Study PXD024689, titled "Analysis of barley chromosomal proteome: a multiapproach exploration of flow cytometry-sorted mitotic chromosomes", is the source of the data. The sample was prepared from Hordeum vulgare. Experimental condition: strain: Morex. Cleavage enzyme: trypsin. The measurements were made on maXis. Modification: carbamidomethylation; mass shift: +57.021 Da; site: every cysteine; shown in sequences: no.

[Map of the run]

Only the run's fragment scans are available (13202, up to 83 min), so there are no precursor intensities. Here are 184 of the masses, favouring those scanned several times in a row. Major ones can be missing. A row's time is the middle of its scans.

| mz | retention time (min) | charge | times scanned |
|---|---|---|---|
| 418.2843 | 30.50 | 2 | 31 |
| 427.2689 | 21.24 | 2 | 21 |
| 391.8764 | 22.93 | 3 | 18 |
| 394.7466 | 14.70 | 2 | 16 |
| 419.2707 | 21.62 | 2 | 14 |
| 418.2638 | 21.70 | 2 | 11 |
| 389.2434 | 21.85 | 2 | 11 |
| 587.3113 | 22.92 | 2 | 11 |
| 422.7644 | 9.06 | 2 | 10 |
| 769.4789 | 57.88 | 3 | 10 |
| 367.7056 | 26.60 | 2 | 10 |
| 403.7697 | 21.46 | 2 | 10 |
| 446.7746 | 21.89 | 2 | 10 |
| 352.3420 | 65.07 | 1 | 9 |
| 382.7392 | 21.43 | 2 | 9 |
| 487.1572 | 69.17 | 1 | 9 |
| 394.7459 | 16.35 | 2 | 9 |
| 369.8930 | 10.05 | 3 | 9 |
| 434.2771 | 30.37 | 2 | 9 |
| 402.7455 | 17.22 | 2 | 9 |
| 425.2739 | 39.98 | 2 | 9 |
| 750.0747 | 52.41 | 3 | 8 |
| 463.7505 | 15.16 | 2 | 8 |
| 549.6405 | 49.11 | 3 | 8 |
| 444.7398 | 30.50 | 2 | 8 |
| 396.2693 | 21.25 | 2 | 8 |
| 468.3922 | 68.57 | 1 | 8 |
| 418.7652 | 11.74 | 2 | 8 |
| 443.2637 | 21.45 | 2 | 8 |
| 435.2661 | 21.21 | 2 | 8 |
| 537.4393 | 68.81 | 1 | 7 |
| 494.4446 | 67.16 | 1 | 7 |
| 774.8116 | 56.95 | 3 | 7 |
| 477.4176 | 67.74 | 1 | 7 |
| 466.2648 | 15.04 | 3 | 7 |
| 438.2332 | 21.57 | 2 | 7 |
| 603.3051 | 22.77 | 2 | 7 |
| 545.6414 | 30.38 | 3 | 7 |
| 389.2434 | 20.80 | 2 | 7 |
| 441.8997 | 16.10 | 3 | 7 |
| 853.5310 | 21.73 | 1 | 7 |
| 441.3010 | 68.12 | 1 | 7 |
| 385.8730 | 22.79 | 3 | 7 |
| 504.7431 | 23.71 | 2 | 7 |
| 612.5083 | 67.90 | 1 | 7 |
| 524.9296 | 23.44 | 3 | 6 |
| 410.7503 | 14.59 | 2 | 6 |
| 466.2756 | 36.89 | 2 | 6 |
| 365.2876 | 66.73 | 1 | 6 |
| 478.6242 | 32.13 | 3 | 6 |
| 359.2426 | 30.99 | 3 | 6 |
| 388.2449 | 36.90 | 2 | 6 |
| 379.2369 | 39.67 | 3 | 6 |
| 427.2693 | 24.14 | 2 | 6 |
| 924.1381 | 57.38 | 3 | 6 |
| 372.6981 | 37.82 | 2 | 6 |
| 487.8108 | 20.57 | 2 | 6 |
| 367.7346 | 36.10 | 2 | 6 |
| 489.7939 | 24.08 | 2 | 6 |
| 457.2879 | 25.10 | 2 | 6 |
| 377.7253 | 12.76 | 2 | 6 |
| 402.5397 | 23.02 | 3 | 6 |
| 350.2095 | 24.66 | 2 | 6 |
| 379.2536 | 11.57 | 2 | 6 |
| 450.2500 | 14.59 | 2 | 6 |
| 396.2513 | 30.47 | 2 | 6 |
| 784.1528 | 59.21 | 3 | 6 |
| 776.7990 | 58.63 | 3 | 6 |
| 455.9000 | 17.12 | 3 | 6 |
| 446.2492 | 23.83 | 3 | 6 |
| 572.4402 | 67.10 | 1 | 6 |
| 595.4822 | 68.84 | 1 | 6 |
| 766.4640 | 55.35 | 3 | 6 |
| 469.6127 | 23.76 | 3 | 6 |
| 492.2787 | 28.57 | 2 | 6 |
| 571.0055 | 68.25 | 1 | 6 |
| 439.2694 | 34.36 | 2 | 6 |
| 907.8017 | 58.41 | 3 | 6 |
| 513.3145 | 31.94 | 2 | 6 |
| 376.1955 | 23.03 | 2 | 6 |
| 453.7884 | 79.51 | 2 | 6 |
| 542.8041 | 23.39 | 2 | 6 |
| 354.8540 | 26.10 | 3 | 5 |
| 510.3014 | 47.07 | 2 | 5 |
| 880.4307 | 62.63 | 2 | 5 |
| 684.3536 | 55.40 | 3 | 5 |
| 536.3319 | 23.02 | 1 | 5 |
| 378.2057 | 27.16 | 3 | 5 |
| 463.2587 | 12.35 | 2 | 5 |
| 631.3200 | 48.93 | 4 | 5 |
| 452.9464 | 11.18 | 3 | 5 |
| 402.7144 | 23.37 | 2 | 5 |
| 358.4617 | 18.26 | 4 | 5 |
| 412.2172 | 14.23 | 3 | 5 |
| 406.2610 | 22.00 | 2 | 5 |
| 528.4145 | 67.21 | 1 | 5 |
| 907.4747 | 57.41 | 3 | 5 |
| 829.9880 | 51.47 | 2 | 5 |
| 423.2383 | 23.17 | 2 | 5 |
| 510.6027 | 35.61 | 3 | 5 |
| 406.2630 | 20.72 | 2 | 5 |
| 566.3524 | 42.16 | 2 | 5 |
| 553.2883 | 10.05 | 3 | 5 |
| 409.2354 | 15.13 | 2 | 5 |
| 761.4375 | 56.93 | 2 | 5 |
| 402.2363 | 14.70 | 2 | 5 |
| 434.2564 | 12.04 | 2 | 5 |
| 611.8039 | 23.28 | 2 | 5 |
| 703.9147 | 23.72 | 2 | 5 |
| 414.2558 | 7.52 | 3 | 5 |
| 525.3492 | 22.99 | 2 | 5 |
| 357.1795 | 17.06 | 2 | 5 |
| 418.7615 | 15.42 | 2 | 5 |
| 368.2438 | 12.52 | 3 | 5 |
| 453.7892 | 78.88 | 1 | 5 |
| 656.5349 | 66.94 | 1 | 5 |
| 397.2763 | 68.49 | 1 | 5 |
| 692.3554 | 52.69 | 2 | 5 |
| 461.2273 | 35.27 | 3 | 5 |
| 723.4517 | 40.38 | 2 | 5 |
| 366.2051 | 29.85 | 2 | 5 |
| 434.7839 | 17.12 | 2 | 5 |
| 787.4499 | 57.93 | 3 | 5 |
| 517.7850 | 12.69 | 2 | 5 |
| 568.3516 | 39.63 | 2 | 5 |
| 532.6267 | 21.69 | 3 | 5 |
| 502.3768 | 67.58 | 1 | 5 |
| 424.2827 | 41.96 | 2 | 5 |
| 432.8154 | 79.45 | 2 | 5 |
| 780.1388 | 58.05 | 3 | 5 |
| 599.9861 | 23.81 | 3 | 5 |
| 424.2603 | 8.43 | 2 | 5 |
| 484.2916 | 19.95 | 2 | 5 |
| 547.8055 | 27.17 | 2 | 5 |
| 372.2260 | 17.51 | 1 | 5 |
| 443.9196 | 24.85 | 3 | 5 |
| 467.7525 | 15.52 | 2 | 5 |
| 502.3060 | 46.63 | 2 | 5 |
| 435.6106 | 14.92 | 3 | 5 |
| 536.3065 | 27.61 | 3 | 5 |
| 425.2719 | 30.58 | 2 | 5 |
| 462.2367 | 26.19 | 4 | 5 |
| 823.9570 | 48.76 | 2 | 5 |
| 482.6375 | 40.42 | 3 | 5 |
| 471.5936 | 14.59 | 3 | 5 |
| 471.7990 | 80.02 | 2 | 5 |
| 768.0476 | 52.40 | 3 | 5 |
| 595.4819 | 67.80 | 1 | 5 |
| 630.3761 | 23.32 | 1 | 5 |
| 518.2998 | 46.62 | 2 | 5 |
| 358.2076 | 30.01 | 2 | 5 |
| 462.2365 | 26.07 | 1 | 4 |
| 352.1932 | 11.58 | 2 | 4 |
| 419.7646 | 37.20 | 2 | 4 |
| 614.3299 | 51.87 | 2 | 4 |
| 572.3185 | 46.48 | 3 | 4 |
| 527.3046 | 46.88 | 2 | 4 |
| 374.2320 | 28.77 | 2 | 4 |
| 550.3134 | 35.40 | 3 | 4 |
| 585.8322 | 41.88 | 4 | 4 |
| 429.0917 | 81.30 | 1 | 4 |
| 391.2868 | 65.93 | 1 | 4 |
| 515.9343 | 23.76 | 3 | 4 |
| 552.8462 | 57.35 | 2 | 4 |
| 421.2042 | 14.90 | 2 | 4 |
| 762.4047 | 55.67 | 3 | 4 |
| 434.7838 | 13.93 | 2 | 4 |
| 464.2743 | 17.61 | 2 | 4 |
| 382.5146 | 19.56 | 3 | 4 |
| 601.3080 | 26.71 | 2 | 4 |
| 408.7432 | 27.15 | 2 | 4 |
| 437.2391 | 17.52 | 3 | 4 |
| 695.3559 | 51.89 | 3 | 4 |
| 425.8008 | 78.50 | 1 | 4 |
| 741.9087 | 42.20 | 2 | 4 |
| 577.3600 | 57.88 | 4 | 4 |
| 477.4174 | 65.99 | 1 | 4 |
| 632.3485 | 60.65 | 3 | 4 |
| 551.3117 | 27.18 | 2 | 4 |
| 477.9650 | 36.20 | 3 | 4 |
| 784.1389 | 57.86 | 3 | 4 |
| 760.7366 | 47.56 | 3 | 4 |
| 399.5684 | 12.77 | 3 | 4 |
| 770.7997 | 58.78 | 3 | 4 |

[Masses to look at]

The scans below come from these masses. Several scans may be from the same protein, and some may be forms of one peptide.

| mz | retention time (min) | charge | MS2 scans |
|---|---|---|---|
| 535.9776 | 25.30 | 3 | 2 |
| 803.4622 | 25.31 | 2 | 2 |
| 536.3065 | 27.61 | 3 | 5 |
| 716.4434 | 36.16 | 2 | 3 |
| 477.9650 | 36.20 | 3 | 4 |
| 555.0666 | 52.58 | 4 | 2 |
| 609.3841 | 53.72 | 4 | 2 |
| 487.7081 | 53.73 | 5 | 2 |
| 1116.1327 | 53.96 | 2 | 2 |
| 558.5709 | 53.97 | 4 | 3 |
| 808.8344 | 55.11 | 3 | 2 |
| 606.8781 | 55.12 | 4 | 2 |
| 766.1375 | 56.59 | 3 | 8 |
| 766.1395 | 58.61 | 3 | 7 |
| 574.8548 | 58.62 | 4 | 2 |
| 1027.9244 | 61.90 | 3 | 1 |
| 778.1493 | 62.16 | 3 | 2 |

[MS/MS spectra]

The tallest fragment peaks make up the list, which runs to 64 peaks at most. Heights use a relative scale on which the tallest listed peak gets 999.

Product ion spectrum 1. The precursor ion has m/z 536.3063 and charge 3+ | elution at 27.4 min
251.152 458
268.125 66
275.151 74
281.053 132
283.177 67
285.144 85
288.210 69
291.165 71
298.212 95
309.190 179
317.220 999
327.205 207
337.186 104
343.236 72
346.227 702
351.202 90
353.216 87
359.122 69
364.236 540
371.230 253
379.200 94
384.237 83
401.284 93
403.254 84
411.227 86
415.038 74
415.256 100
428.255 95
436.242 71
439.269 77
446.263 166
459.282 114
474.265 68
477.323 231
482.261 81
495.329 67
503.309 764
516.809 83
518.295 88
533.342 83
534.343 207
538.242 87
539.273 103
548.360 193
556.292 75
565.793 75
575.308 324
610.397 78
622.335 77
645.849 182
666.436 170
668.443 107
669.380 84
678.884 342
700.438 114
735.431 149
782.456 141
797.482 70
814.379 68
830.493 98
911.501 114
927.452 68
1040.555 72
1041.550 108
Annotation: 317.22 -> y3 +LGK, 446.26 -> y4 +E, 575.31 -> y5 +E, 565.79 -> y10(2+), 622.34 -> y11(2+) +L, 678.88 -> y12(2+) +L, 735.43 -> y13(2+) +L, 251.15 -> b2 +HL, 364.24 -> b3 +L, 477.32 -> b4 +L, 548.36 -> b5 +A, 516.81 -> b9(2+), 645.85 -> b11(2+) +EE, 428.26 -> y4-18, 1041.55 -> y9-18, 346.23 -> b3-18, 298.21 -> internal LLA, 359.12 -> internal NDE
Putative peptide: HLLLAVRNDEELGK
Confidence in the match: 0.99
Lower-ranked matches: nothing close
Protein: a variant or close relative of Histone H2A (LOC123413589, A0A8I6YSV9)

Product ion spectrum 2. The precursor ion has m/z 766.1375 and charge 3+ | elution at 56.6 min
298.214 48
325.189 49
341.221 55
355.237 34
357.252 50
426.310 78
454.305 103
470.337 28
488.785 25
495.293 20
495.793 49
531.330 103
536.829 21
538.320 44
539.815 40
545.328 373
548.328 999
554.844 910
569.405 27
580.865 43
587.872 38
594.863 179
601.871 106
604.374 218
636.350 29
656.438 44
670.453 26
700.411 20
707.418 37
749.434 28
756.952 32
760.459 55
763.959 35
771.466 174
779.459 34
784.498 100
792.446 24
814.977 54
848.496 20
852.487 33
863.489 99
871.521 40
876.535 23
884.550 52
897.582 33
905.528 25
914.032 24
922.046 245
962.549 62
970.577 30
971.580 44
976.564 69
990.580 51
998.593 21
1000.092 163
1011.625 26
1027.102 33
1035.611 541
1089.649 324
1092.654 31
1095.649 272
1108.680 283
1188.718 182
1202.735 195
Annotation: 357.25 -> y3 +LPK, 470.34 -> y4 +L, 569.41 -> y5 +V, 670.45 -> y6 +T, 784.50 -> y7 +N, 897.58 -> y8 +I, 1011.63 -> y9 +N, 1108.68 -> y10 +P, 554.84 -> y10(2+), 604.37 -> y11(2+) +V, 779.46 -> y15(2+), 814.98 -> y16(2+) +A, 871.52 -> y17(2+) +I, 922.05 -> y18(2+) +T, 971.58 -> y19(2+) +V, 1000.09 -> y20(2+) +G, 1035.61 -> y21(2+) +A, 298.21 -> b3 +LLA, 355.24 -> b4 +G, 454.31 -> b5 +V, 876.54 -> b9, 990.58 -> b11 +GG, 495.79 -> b11(2+), 1089.65 -> b12 +V, 545.33 -> b12(2+), 1188.72 -> b13 +V, 594.86 -> b13(2+), 700.41 -> b15(2+) +PN, 756.95 -> b16(2+) +I, 914.03 -> b19(2+) +NTV, 970.58 -> b20(2+) +L, 905.53 -> b19-17(2+), 426.31 -> a5, 760.46 -> prec-17(3+), 325.19 -> internal PNI, 341.22 -> internal LAGV
Putative peptide: LLAGVTIAHGGVVPNINTVLLPK
Confidence in the match: 0.99
Lower-ranked matches: nothing close
Protein: a variant or close relative of Histone H2A (LOC123413589, A0A8I6YSV9)

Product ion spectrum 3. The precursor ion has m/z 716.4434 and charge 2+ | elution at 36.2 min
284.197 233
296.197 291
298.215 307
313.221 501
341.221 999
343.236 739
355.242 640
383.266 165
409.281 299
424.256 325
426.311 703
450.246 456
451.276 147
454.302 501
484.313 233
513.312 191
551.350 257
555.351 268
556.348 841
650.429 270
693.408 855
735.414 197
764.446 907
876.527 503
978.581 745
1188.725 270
Annotation: 343.24 -> y3 +VPK, 556.35 -> y6 +GGV, 693.41 -> y7 +H, 764.45 -> y8 +A, 978.58 -> y10 +TI, 298.22 -> b3 +LLA, 355.24 -> b4 +G, 454.30 -> b5 +V, 555.35 -> b6 +T, 876.53 -> b9 +IAH, 1188.73 -> b13, 650.43 -> b7-18, 426.31 -> a5, 296.20 -> internal VVP, 341.22 -> internal LAGV
Putative peptide: LLAGVTIAHGGVVPK
Confidence in the match: 0.99
Lower-ranked matches: nothing close
Protein: a variant or close relative of Histone H2A (LOC123413589, A0A8I6YSV9)

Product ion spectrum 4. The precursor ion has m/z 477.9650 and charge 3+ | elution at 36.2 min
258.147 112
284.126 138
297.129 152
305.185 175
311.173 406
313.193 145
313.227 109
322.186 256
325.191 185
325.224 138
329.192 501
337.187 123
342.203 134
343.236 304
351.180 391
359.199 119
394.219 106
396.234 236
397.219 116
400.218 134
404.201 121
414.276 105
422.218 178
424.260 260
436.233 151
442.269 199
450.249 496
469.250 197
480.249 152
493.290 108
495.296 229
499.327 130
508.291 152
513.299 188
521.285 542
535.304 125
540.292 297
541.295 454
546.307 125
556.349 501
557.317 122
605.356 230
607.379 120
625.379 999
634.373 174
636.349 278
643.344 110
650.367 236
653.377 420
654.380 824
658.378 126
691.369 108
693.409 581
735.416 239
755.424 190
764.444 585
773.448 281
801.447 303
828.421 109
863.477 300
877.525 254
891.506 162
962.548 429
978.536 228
Same neutral mass as scan 3, in a different charge state and at about the same time. The peaks in common include scan 3's y3, y6, y7 and y8.
Annotation: 343.24 -> y3 +VPK, 499.33 -> y5 +GV, 556.35 -> y6 +G, 693.41 -> y7 +H, 764.44 -> y8 +A, 877.53 -> y9 +I, 325.22 -> y3-18
Putative peptide: LLAGVTIAHGGVVPK
Confidence in the match: 0.90
Lower-ranked matches: nothing close
Protein: a variant or close relative of Histone H2A (LOC123413589, A0A8I6YSV9)

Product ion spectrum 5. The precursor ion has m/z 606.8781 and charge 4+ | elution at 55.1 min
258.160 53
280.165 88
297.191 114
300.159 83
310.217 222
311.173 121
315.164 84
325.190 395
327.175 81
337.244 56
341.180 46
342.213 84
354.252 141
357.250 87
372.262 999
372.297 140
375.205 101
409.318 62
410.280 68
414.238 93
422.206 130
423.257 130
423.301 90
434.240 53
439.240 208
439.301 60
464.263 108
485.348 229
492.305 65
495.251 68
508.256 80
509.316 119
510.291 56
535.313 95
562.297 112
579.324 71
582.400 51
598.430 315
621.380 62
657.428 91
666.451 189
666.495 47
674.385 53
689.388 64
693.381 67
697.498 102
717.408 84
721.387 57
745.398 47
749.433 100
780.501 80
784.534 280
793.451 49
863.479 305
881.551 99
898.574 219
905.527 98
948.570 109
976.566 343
Annotation: 372.26 -> y3 +PKK, 485.35 -> y4 +L, 598.43 -> y5 +L, 697.50 -> y6 +V, 784.53 -> y7 +S, 898.57 -> y8 +N, 354.25 -> y3-18, 881.55 -> y8-17, 905.53 -> b19-17(2+), 325.19 -> internal IPN, 414.24 -> internal INSV, 423.30 -> internal VLLP
Putative peptide: LLAGVTIAHGGVIPNINSVLLPKK
Confidence in the match: 0.90
Lower-ranked matches: nothing close
Protein: a variant or close relative of Histone H2A (LOC123413589, A0A8I6YSV9)

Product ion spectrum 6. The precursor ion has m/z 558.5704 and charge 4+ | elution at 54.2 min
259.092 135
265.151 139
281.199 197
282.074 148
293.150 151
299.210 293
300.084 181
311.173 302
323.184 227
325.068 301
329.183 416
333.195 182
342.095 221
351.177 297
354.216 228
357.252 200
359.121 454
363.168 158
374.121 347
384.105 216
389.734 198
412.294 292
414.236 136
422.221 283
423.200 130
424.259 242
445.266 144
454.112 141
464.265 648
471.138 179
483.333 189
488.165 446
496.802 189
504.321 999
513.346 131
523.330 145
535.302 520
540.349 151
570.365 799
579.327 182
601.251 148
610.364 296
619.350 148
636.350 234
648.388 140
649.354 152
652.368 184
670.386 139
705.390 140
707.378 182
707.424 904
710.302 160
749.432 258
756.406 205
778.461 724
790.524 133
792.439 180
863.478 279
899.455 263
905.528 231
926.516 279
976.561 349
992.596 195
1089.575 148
Annotation: 357.25 -> y3 +IPK, 513.35 -> y5 +GV, 570.37 -> y6 +G, 707.42 -> y7 +H, 354.22 -> y7(2+), 778.46 -> y8 +A, 389.73 -> y8(2+), 992.60 -> y10 +TI, 496.80 -> y10(2+), 610.36 -> y13(2+) +AGV, 359.12 -> b3 +NDE, 488.17 -> b4 +E, 601.25 -> b5 +L, 899.46 -> b8 +GKL, 342.10 -> b3-17, 471.14 -> b4-17, 299.21 -> internal LGK, 329.18 -> internal AGVT, 351.18 -> internal HGGV, 374.12 -> internal DEE, 412.29 -> internal LGKL
Putative peptide: NDEELGKLLAGVTIAHGGVIPK
Confidence in the match: 0.99
Lower-ranked matches: nothing close
Protein: a variant or close relative of Histone H2A (LOC123413589, A0A8I6YSV9)

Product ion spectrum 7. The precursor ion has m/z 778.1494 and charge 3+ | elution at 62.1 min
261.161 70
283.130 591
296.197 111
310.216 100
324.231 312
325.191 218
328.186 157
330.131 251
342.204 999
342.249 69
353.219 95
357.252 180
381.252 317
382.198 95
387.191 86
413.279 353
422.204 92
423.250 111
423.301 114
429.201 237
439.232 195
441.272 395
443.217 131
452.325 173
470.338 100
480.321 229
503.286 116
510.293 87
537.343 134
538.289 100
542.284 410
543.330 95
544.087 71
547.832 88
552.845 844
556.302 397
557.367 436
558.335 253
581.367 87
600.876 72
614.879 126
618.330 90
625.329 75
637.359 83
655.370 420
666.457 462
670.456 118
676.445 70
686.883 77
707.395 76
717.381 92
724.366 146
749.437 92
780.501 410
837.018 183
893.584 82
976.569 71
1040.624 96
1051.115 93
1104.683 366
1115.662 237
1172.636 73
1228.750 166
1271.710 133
Annotation: 357.25 -> y3 +LPK, 470.34 -> y4 +L, 666.46 -> y6 +PV, 780.50 -> y7 +N, 893.58 -> y8 +I, 1104.68 -> y10 +PN, 552.85 -> y10(2+), 1115.66 -> b12, 1228.75 -> b13 +L, 452.33 -> y4-18, 600.88 -> y11-17(2+), 537.34 -> b6-18, 310.22 -> internal VLP, 324.23 -> internal LLP, 325.19 -> internal LPN, 423.30 -> internal PVLL, 439.23 -> internal PNIN
Putative peptide: LLAGVTIAYGGVLPNINPVLLPK
Confidence in the match: 0.90
Lower-ranked matches: nothing close
Protein: a variant or close relative of Histone H2A (LOC123413589, A0A8I6YSV9)

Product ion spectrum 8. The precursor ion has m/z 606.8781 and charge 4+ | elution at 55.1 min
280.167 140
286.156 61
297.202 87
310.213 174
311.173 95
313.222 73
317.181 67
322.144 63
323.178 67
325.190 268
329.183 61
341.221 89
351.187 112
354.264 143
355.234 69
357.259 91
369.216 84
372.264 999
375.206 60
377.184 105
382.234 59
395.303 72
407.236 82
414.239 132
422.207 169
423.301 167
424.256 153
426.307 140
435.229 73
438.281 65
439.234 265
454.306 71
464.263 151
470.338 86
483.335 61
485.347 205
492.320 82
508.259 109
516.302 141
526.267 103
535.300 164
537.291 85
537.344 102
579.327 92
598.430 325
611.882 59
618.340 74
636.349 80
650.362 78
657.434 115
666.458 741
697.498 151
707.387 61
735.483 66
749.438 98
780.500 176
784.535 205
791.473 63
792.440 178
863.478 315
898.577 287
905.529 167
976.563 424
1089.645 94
The same precursor as scan 5 and at about the same time. Recurring here: that scan's y3, y4, y5, y6, y7 and y8.
Annotation: 372.26 -> y3 +PKK, 485.35 -> y4 +L, 598.43 -> y5 +L, 697.50 -> y6 +V, 784.54 -> y7 +S, 898.58 -> y8 +N, 611.88 -> y11(2+) +PNI, 355.23 -> b4, 454.31 -> b5 +V, 1089.65 -> b12, 537.34 -> b6-18, 905.53 -> b19-17(2+), 426.31 -> a5, 310.21 -> internal VIP, 325.19 -> internal IPN, 329.18 -> internal AGVT, 341.22 -> internal LAGV, 414.24 -> internal INSV, 423.30 -> internal VLLP, 424.26 -> internal VIPN, 439.23 -> internal PNIN, 526.27 -> internal PNINS
Putative peptide: LLAGVTIAHGGVIPNINSVLLPKK
Confidence in the match: 0.90
Lower-ranked matches: nothing close
Protein: a variant or close relative of Histone H2A (LOC123413589, A0A8I6YSV9)

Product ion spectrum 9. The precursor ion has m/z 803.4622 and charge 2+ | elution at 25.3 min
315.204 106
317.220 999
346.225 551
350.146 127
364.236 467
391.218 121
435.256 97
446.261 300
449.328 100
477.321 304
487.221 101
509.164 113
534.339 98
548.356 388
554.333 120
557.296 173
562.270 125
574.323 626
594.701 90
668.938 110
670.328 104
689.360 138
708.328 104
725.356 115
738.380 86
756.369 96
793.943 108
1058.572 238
Annotation: 317.22 -> y3 +LGK, 446.26 -> y4 +E, 574.32 -> y5 +Q, 689.36 -> y6 +D, 1058.57 -> y9 +VRN, 364.24 -> b3 +HLL, 477.32 -> b4 +L, 548.36 -> b5 +A, 557.30 -> y5-17, 346.23 -> b3-18, 449.33 -> a4
Putative peptide: HLLLAVRNDQELGK
Confidence in the match: 0.99
Lower-ranked matches: nothing close
Protein: a variant or close relative of Histone H2A (LOC123413589, A0A8I6YSV9)

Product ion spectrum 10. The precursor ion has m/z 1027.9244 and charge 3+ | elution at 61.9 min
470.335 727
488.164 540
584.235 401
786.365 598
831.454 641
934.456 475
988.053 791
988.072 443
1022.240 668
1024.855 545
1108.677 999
Annotation: 470.34 -> y4, 1108.68 -> y10, 488.16 -> b4, 786.37 -> b7 +LGK, 831.45 -> b16(2+), 1022.24 -> prec-17(3+)
Putative peptide: NDEELGKLLAGVTIAHGGVVPNINTVLLPK
Confidence in the match: 0.60
Lower-ranked matches: nothing close
Protein: a variant or close relative of Histone H2A (LOC123413589, A0A8I6YSV9), if the peptide is right

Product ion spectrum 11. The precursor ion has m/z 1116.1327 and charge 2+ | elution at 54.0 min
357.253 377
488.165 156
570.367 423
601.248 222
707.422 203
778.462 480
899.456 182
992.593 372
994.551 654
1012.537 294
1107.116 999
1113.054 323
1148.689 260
The same neutral mass as scan 6, in a different charge state and at about the same time. The peaks in common include that scan's b4, b5, b8, y3, y6, y7, y8 and y10.
Annotation: 357.25 -> y3 +IPK, 570.37 -> y6 +GGV, 707.42 -> y7 +H, 778.46 -> y8 +A, 992.59 -> y10 +TI, 1148.69 -> y12 +GV, 488.17 -> b4, 601.25 -> b5 +L, 899.46 -> b8 +GKL, 1012.54 -> b9 +L, 994.55 -> b20(2+), 1107.12 -> prec-18(2+)
Putative peptide: NDEELGKLLAGVTIAHGGVIPK
Confidence in the match: 0.99
Lower-ranked matches: nothing close
Protein: a variant or close relative of Histone H2A (LOC123413589, A0A8I6YSV9)

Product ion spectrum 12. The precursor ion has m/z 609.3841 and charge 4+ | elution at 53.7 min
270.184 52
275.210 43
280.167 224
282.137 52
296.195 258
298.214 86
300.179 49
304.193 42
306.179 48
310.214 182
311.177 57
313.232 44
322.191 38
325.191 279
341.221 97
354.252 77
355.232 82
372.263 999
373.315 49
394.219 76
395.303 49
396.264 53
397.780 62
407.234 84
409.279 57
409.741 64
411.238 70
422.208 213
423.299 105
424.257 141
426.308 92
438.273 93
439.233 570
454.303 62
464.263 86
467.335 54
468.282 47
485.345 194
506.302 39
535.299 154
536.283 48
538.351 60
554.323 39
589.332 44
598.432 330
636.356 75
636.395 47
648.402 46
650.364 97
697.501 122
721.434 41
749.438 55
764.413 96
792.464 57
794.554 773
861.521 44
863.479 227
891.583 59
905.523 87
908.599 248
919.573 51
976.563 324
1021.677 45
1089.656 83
Annotation: 275.21 -> y2 +KK, 372.26 -> y3 +P, 485.35 -> y4 +L, 598.43 -> y5 +L, 697.50 -> y6 +V, 794.55 -> y7 +P, 397.78 -> y7(2+), 908.60 -> y8 +N, 1021.68 -> y9 +I, 298.21 -> b3 +LLA, 355.23 -> b4 +G, 454.30 -> b5 +V, 1089.66 -> b12, 354.25 -> y3-18, 467.34 -> y4-18, 891.58 -> y8-17, 426.31 -> a5, 270.18 -> internal GVI, 310.21 -> internal VIP, 322.19 -> internal IAH, 325.19 -> internal IPN, 341.22 -> internal LAGV, 423.30 -> internal PVLL, 424.26 -> internal VIPN, 438.27 -> internal IPNI, 439.23 -> internal PNIN, 536.28 -> internal PNINP
Putative peptide: LLAGVTIAHGGVIPNINPVLLPKK
Confidence in the match: 0.65
Lower-ranked matches: LLAGVTIAHGGVLPNINPVLLPKK, 0.30
Mass alone cannot separate the I and L versions.
Protein: a variant or close relative of Histone H2A (LOC123413589, A0A8I6YSV9)

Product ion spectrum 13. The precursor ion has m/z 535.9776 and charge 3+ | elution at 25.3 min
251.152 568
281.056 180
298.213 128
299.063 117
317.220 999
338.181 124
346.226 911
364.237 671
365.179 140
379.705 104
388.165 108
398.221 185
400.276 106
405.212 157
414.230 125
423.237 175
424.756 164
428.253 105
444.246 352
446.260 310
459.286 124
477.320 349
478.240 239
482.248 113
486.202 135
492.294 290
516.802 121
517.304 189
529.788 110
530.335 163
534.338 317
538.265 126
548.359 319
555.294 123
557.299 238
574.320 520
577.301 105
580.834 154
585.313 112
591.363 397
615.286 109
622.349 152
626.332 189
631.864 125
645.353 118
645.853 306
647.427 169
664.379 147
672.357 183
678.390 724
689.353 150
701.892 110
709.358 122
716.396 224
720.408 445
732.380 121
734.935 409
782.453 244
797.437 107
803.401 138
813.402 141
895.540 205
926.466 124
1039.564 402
Same neutral mass as scan 9, at another charge and at about the same time. Recurring here: that scan's b3, b4, b5, y3, y4, y5 and y6.
Annotation: 317.22 -> y3 +LGK, 446.26 -> y4 +E, 574.32 -> y5 +Q, 689.35 -> y6 +D, 803.40 -> y7 +N, 529.79 -> y9(2+) +VR, 678.39 -> y12(2+) +LLA, 734.94 -> y13(2+) +L, 251.15 -> b2 +HL, 364.24 -> b3 +L, 477.32 -> b4 +L, 548.36 -> b5 +A, 647.43 -> b6 +V, 459.29 -> b8(2+) +RN, 516.80 -> b9(2+) +D, 580.83 -> b10(2+) +Q, 645.35 -> b11(2+) +E, 701.89 -> b12(2+) +L, 428.25 -> y4-18, 557.30 -> y5-17, 346.23 -> b3-18, 530.34 -> b5-18, 298.21 -> internal LLA
Putative peptide: HLLLAVRNDQELGK
Confidence in the match: 0.99
Lower-ranked matches: nothing close
Protein: a variant or close relative of Histone H2A (LOC123413589, A0A8I6YSV9)

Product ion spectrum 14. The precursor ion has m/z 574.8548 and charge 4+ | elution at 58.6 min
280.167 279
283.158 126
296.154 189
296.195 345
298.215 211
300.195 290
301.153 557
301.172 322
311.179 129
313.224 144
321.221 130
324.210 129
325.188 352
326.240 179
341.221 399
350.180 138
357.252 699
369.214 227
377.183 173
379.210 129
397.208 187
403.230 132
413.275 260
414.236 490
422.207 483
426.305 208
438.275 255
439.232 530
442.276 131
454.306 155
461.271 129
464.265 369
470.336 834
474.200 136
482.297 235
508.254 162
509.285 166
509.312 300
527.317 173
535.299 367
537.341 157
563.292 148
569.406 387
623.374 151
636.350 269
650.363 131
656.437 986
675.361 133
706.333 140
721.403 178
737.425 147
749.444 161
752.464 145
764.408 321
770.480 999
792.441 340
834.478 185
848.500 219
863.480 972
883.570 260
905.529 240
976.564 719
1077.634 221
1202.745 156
Relative to scan 5, this peptide measures about 128.09 Da lighter. Moved by the same mass: that scan's y4 to 357.25 (y3 here), y5 to 470.34 (y4 here), y6 to 569.41 (y5 here), y7 to 656.44 (y6 here), y8 to 770.48 (y7 here).
Annotation: 357.25 -> y3 +LPK, 470.34 -> y4 +L, 569.41 -> y5 +V, 656.44 -> y6 +S, 770.48 -> y7 +N, 883.57 -> y8 +I, 298.22 -> b3 +LLA, 454.31 -> b5 +GV, 1202.75 -> b13, 752.46 -> y7-18, 1077.63 -> y10-17, 537.34 -> b6-18, 905.53 -> b19-17(2+), 300.20 -> internal SVL, 301.15 -> internal NSV, 325.19 -> internal IPN, 341.22 -> internal LAGV, 379.21 -> internal IAHG, 413.28 -> internal SVLL, 414.24 -> internal INSV, 438.28 -> internal IPNI, 439.23 -> internal PNIN
Putative peptide: LLAGVTIAHGGVIPNINSVLLPK
Confidence in the match: 0.90
Lower-ranked matches: nothing close
Protein: a variant or close relative of Histone H2A (LOC123413589, A0A8I6YSV9)

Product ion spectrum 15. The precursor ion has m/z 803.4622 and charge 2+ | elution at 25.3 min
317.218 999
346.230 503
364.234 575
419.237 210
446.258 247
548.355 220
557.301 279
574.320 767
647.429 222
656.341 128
The same precursor as scan 9 and at about the same time. The peaks in common include that scan's b3, b5, y3, y4 and y5.
Annotation: 317.22 -> y3 +LGK, 446.26 -> y4 +E, 574.32 -> y5 +Q, 364.23 -> b3 +HLL, 548.36 -> b5 +LA, 647.43 -> b6 +V
Putative peptide: HLLLAVRNDQELGK
Confidence in the match: 0.90
Lower-ranked matches: nothing close
Protein: a variant or close relative of Histone H2A (LOC123413589, A0A8I6YSV9)

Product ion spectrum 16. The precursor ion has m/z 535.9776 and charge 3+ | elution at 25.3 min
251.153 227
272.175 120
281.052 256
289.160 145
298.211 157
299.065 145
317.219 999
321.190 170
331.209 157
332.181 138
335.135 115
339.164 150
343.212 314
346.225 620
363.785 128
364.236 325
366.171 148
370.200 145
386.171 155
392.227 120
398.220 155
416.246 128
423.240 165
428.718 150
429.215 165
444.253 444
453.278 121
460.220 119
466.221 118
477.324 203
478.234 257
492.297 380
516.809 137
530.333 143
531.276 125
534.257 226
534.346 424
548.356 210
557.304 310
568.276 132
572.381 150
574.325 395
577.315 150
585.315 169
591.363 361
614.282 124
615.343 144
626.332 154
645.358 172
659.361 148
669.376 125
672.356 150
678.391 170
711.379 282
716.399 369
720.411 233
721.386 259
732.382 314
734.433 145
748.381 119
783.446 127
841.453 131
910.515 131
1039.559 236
Same precursor as scan 13 and at about the same time. Recurring here: scan 13's b3, b4, b5, b9(2+), b11(2+), y3, y5 and y12(2+).
Annotation: 317.22 -> y3 +LGK, 574.33 -> y5 +QE, 678.39 -> y12(2+), 251.15 -> b2 +HL, 364.24 -> b3 +L, 477.32 -> b4 +L, 548.36 -> b5 +A, 516.81 -> b9(2+), 645.36 -> b11(2+) +QE, 557.30 -> y5-17, 346.23 -> b3-18
Putative peptide: HLLLAVRNDQELGK
Confidence in the match: 0.90
Lower-ranked matches: nothing close
Protein: a variant or close relative of Histone H2A (LOC123413589, A0A8I6YSV9)

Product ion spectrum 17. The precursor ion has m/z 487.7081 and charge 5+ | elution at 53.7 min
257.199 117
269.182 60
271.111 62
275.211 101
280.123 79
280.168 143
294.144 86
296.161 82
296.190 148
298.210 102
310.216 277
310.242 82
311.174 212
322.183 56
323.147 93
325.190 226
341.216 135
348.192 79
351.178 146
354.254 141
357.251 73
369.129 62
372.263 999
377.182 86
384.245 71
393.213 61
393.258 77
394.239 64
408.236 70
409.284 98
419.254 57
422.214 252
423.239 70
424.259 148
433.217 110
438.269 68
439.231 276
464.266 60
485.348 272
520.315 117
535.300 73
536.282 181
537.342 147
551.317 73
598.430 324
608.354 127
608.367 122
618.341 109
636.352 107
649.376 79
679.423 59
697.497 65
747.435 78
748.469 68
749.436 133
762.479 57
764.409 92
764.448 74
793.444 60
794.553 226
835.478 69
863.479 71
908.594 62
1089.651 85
Annotation: 275.21 -> y2 +KK, 372.26 -> y3 +P, 485.35 -> y4 +L, 598.43 -> y5 +L, 697.50 -> y6 +V, 794.55 -> y7 +P, 908.59 -> y8 +N, 298.21 -> b3 +LLA, 1089.65 -> b12, 257.20 -> y2-18, 354.25 -> y3-18, 608.37 -> y11-17(2+), 537.34 -> b6-18, 310.22 -> internal VIP, 311.17 -> internal NPV, 323.15 -> internal AHGG, 325.19 -> internal IPN, 351.18 -> internal HGGV, 423.24 -> internal TIAH, 424.26 -> internal VIPN, 438.27 -> internal IPNI, 439.23 -> internal PNIN, 536.28 -> internal PNINP
Putative peptide: LLAGVTIAHGGVIPNINPVLLPKK
Confidence in the match: 0.60
Lower-ranked matches: LLAGVTIAHGGVLPNINPVLLPKK, 0.30
Mass alone cannot separate the I and L versions.
Protein: a variant or close relative of Histone H2A (LOC123413589, A0A8I6YSV9)

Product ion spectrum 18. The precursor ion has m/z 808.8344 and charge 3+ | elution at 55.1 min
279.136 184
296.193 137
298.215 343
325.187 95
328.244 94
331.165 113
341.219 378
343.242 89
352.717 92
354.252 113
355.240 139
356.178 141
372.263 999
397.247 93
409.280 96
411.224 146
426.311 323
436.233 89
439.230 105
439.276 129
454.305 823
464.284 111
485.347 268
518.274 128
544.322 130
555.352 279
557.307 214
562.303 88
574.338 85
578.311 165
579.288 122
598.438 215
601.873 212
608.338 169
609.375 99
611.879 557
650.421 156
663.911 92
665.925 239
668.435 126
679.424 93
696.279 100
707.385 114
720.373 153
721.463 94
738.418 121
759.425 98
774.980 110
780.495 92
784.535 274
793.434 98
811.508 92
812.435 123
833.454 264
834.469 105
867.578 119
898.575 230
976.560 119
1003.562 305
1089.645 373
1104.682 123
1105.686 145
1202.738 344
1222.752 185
The same neutral mass as scan 5, at another charge and at about the same time. The peaks in common include that scan's y3, y4, y5, y7 and y8.
Annotation: 372.26 -> y3 +PKK, 485.35 -> y4 +L, 598.44 -> y5 +L, 784.54 -> y7 +SV, 898.58 -> y8 +N, 1222.75 -> y11 +PNI, 611.88 -> y11(2+), 774.98 -> y15(2+), 298.22 -> b3 +LLA, 355.24 -> b4 +G, 454.31 -> b5 +V, 555.35 -> b6 +T, 668.44 -> b7 +I, 1089.65 -> b12, 1202.74 -> b13 +I, 601.87 -> b13(2+), 354.25 -> y3-18, 650.42 -> b7-18, 721.46 -> b8-18, 426.31 -> a5, 325.19 -> internal IPN, 341.22 -> internal LAGV, 439.23 -> internal PNIN
Putative peptide: LLAGVTIAHGGVIPNINSVLLPKK
Confidence in the match: 0.99
Lower-ranked matches: nothing close
Protein: a variant or close relative of Histone H2A (LOC123413589, A0A8I6YSV9)

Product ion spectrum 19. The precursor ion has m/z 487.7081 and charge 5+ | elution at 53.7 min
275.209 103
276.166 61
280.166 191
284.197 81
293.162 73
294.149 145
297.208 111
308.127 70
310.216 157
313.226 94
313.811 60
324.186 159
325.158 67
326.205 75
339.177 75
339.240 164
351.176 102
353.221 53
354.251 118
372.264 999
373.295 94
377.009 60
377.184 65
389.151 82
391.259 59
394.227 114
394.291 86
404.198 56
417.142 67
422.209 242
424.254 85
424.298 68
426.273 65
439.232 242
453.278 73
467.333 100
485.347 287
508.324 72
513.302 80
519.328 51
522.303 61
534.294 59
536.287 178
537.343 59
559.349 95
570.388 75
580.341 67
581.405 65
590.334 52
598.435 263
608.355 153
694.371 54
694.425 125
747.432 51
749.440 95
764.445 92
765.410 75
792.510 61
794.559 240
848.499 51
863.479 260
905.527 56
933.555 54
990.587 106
Annotation: 275.21 -> y2 +KK, 372.26 -> y3 +P, 485.35 -> y4 +L, 598.44 -> y5 +L, 794.56 -> y7 +PV, 933.56 -> b10, 990.59 -> b11 +G, 354.25 -> y3-18, 581.41 -> y5-17, 537.34 -> b6-18, 310.22 -> internal VIP, 339.24 -> internal LPK, 439.23 -> internal PNIN, 536.29 -> internal PNINP
Putative peptide: LLAGVTIAHGGVIPNINPVLLPKK
Confidence in the match: 0.60
Lower-ranked matches: LLAGVTIAHGGVLPNINPVLLPKK, 0.30
Mass alone cannot separate the I and L versions.
Protein: a variant or close relative of Histone H2A (LOC123413589, A0A8I6YSV9)

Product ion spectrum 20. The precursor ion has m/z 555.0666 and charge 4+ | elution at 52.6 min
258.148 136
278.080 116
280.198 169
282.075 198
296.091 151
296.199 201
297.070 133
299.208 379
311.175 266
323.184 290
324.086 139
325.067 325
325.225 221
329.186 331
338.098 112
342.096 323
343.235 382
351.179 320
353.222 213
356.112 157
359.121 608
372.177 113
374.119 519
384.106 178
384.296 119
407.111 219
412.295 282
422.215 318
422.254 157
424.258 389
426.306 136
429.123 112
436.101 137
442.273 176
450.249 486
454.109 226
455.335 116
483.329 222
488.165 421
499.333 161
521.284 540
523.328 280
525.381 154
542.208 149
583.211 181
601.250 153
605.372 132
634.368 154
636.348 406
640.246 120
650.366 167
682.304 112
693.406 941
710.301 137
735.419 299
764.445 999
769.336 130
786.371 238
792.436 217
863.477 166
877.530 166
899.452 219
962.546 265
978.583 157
Against scan 4, the neutral mass is about 785.36 Da heavier. The peaks in common include that scan's y3, y5, y7, y8 and y9.
Annotation: 343.24 -> y3 +VPK, 499.33 -> y5 +GV, 693.41 -> y7 +HG, 764.45 -> y8 +A, 877.53 -> y9 +I, 978.58 -> y10 +T, 359.12 -> b3 +NDE, 488.17 -> b4 +E, 601.25 -> b5 +L, 786.37 -> b7 +GK, 899.45 -> b8 +L, 325.23 -> y3-18, 342.10 -> b3-17, 769.34 -> b7-17, 258.15 -> internal GVT, 296.20 -> internal VVP, 299.21 -> internal LGK, 329.19 -> internal AGVT, 351.18 -> internal HGGV, 353.22 -> internal GVVP, 356.11 -> internal DEE-18, 372.18 -> internal EEL, 374.12 -> internal DEE, 412.30 -> internal LGKL, 426.31 -> internal KLLA
Putative peptide: NDEELGKLLAGVTIAHGGVVPK
Confidence in the match: 0.98
Lower-ranked matches: nothing close
Protein: a variant or close relative of Histone H2A (LOC123413589, A0A8I6YSV9)

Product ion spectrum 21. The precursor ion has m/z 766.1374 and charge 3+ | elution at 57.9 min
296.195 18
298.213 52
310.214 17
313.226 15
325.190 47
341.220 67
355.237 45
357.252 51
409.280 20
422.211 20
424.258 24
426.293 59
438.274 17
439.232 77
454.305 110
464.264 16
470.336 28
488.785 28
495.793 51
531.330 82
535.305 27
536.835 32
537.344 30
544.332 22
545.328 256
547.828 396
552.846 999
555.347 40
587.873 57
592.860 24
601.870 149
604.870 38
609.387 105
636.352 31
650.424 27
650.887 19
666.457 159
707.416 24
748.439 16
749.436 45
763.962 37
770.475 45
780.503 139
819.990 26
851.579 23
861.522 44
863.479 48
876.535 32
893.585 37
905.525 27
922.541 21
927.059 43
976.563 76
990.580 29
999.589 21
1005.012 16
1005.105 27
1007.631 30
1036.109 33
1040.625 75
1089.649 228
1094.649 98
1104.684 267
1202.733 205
The same neutral mass as scan 14, at another charge. Recurring here: that scan's b3, b5, b13, y3, y4 and y7.
Annotation: 357.25 -> y3 +LPK, 470.34 -> y4 +L, 770.48 -> y7 +NSV, 298.21 -> b3 +LLA, 355.24 -> b4 +G, 454.31 -> b5 +V, 876.54 -> b9, 990.58 -> b11 +GG, 495.79 -> b11(2+), 1089.65 -> b12 +V, 545.33 -> b12(2+), 1202.73 -> b13 +I, 601.87 -> b13(2+), 707.42 -> b15(2+) +PN, 763.96 -> b16(2+) +I, 537.34 -> b6-18, 650.42 -> b7-18, 592.86 -> b13-18(2+), 905.53 -> b19-17(2+), 310.21 -> internal VIP, 325.19 -> internal IPN, 341.22 -> internal LAGV, 424.26 -> internal VIPN, 438.27 -> internal IPNI, 439.23 -> internal PNIN
Putative peptide: LLAGVTIAHGGVIPNINSVLLPK
Confidence in the match: 0.99
Lower-ranked matches: nothing close
Protein: a variant or close relative of Histone H2A (LOC123413589, A0A8I6YSV9)

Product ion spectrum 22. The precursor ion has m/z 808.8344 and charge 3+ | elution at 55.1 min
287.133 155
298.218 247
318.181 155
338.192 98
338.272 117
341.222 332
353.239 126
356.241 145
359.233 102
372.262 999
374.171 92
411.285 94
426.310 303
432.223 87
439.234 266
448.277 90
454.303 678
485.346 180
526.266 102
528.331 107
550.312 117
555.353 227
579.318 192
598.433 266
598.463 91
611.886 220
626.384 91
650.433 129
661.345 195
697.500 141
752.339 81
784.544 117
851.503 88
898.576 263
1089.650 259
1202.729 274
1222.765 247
Same precursor as scan 18 and at about the same time. The peaks in common include scan 18's b13, y3, y4, y5, y7, y8, y11 and y11(2+).
Annotation: 372.26 -> y3 +PKK, 485.35 -> y4 +L, 598.43 -> y5 +L, 697.50 -> y6 +V, 784.54 -> y7 +S, 898.58 -> y8 +N, 1222.77 -> y11 +PNI, 611.89 -> y11(2+), 298.22 -> b3 +LLA, 454.30 -> b5 +GV, 555.35 -> b6 +T, 1089.65 -> b12, 1202.73 -> b13 +I, 650.43 -> b7-18, 426.31 -> a5, 341.22 -> internal LAGV, 439.23 -> internal PNIN, 526.27 -> internal PNINS
Putative peptide: LLAGVTIAHGGVIPNINSVLLPKK
Confidence in the match: 0.90
Lower-ranked matches: nothing close
Protein: a variant or close relative of Histone H2A (LOC123413589, A0A8I6YSV9)

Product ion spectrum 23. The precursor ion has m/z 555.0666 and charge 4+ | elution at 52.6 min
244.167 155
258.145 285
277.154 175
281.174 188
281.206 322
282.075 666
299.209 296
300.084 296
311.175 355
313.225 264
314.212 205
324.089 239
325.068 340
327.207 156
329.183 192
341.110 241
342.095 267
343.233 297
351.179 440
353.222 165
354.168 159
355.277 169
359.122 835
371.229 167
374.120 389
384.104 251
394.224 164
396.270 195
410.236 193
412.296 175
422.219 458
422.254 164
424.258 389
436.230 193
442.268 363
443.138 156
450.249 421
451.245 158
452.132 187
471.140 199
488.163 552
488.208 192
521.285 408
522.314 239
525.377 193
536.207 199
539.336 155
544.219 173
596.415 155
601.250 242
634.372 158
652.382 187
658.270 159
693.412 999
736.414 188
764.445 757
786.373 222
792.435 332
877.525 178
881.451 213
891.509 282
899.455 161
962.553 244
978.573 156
Same precursor as scan 20 and at about the same time. The peaks in common include that scan's b5, b7, b8, y3, y7, y8, y9 and y10.
Annotation: 244.17 -> y2 +PK, 343.23 -> y3 +V, 693.41 -> y7, 764.45 -> y8 +A, 877.53 -> y9 +I, 978.57 -> y10 +T, 539.34 -> y11(2+) +V, 359.12 -> b3 +NDE, 488.16 -> b4 +E, 601.25 -> b5 +L, 658.27 -> b6 +G, 786.37 -> b7 +K, 899.46 -> b8 +L, 341.11 -> b3-18, 342.10 -> b3-17, 471.14 -> b4-17, 881.45 -> b8-18, 258.15 -> internal GVT, 299.21 -> internal LGK, 314.21 -> internal VTI, 329.18 -> internal AGVT, 351.18 -> internal HGGV, 353.22 -> internal GVVP, 371.23 -> internal GVTI, 374.12 -> internal DEE, 412.30 -> internal LGKL
Putative peptide: NDEELGKLLAGVTIAHGGVVPK
Confidence in the match: 0.99
Lower-ranked matches: nothing close
Protein: a variant or close relative of Histone H2A (LOC123413589, A0A8I6YSV9)

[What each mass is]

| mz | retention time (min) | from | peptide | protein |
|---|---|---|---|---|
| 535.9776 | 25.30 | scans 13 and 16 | HLLLAVRNDQELGK | a variant or close relative of Histone H2A (A0A8I6YSV9) |
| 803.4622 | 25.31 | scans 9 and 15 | HLLLAVRNDQELGK | a variant or close relative of Histone H2A (A0A8I6YSV9) |
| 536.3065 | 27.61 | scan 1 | HLLLAVRNDEELGK | a variant or close relative of Histone H2A (A0A8I6YSV9) |
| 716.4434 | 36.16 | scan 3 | LLAGVTIAHGGVVPK | a variant or close relative of Histone H2A (A0A8I6YSV9) |
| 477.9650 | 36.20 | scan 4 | LLAGVTIAHGGVVPK | a variant or close relative of Histone H2A (A0A8I6YSV9) |
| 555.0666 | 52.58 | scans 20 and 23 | NDEELGKLLAGVTIAHGGVVPK | a variant or close relative of Histone H2A (A0A8I6YSV9) |
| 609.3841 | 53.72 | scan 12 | LLAGVTIAHGGVIPNINPVLLPKK (I or L uncertain) | a variant or close relative of Histone H2A (A0A8I6YSV9) |
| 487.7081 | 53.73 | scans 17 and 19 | LLAGVTIAHGGVIPNINPVLLPKK (I or L uncertain) | a variant or close relative of Histone H2A (A0A8I6YSV9) |
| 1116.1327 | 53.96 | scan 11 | NDEELGKLLAGVTIAHGGVIPK | a variant or close relative of Histone H2A (A0A8I6YSV9) |
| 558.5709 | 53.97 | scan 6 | NDEELGKLLAGVTIAHGGVIPK | a variant or close relative of Histone H2A (A0A8I6YSV9) |
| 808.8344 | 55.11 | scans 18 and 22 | LLAGVTIAHGGVIPNINSVLLPKK | a variant or close relative of Histone H2A (A0A8I6YSV9) |
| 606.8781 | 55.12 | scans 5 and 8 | LLAGVTIAHGGVIPNINSVLLPKK | a variant or close relative of Histone H2A (A0A8I6YSV9) |
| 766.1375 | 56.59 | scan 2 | LLAGVTIAHGGVVPNINTVLLPK | a variant or close relative of Histone H2A (A0A8I6YSV9) |
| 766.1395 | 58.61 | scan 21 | LLAGVTIAHGGVIPNINSVLLPK | a variant or close relative of Histone H2A (A0A8I6YSV9) |
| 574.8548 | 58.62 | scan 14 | LLAGVTIAHGGVIPNINSVLLPK | a variant or close relative of Histone H2A (A0A8I6YSV9) |
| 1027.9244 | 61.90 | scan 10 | NDEELGKLLAGVTIAHGGVVPNINTVLLPK (uncertain) | a variant or close relative of Histone H2A (A0A8I6YSV9), if the peptide is right |
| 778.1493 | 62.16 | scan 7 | LLAGVTIAYGGVLPNINPVLLPK | a variant or close relative of Histone H2A (A0A8I6YSV9) |

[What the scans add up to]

- Scans 1, 2, 3, 4, 5, 6, 7, 8, 9, 11, 12, 13, 14, 15, 16, 17, 18, 19, 20, 21, 22 and 23: 10 peptides of Histone H2A (LOC123413589, A0A8I6YSV9) or of its close relatives. Scan 10 may belong here too.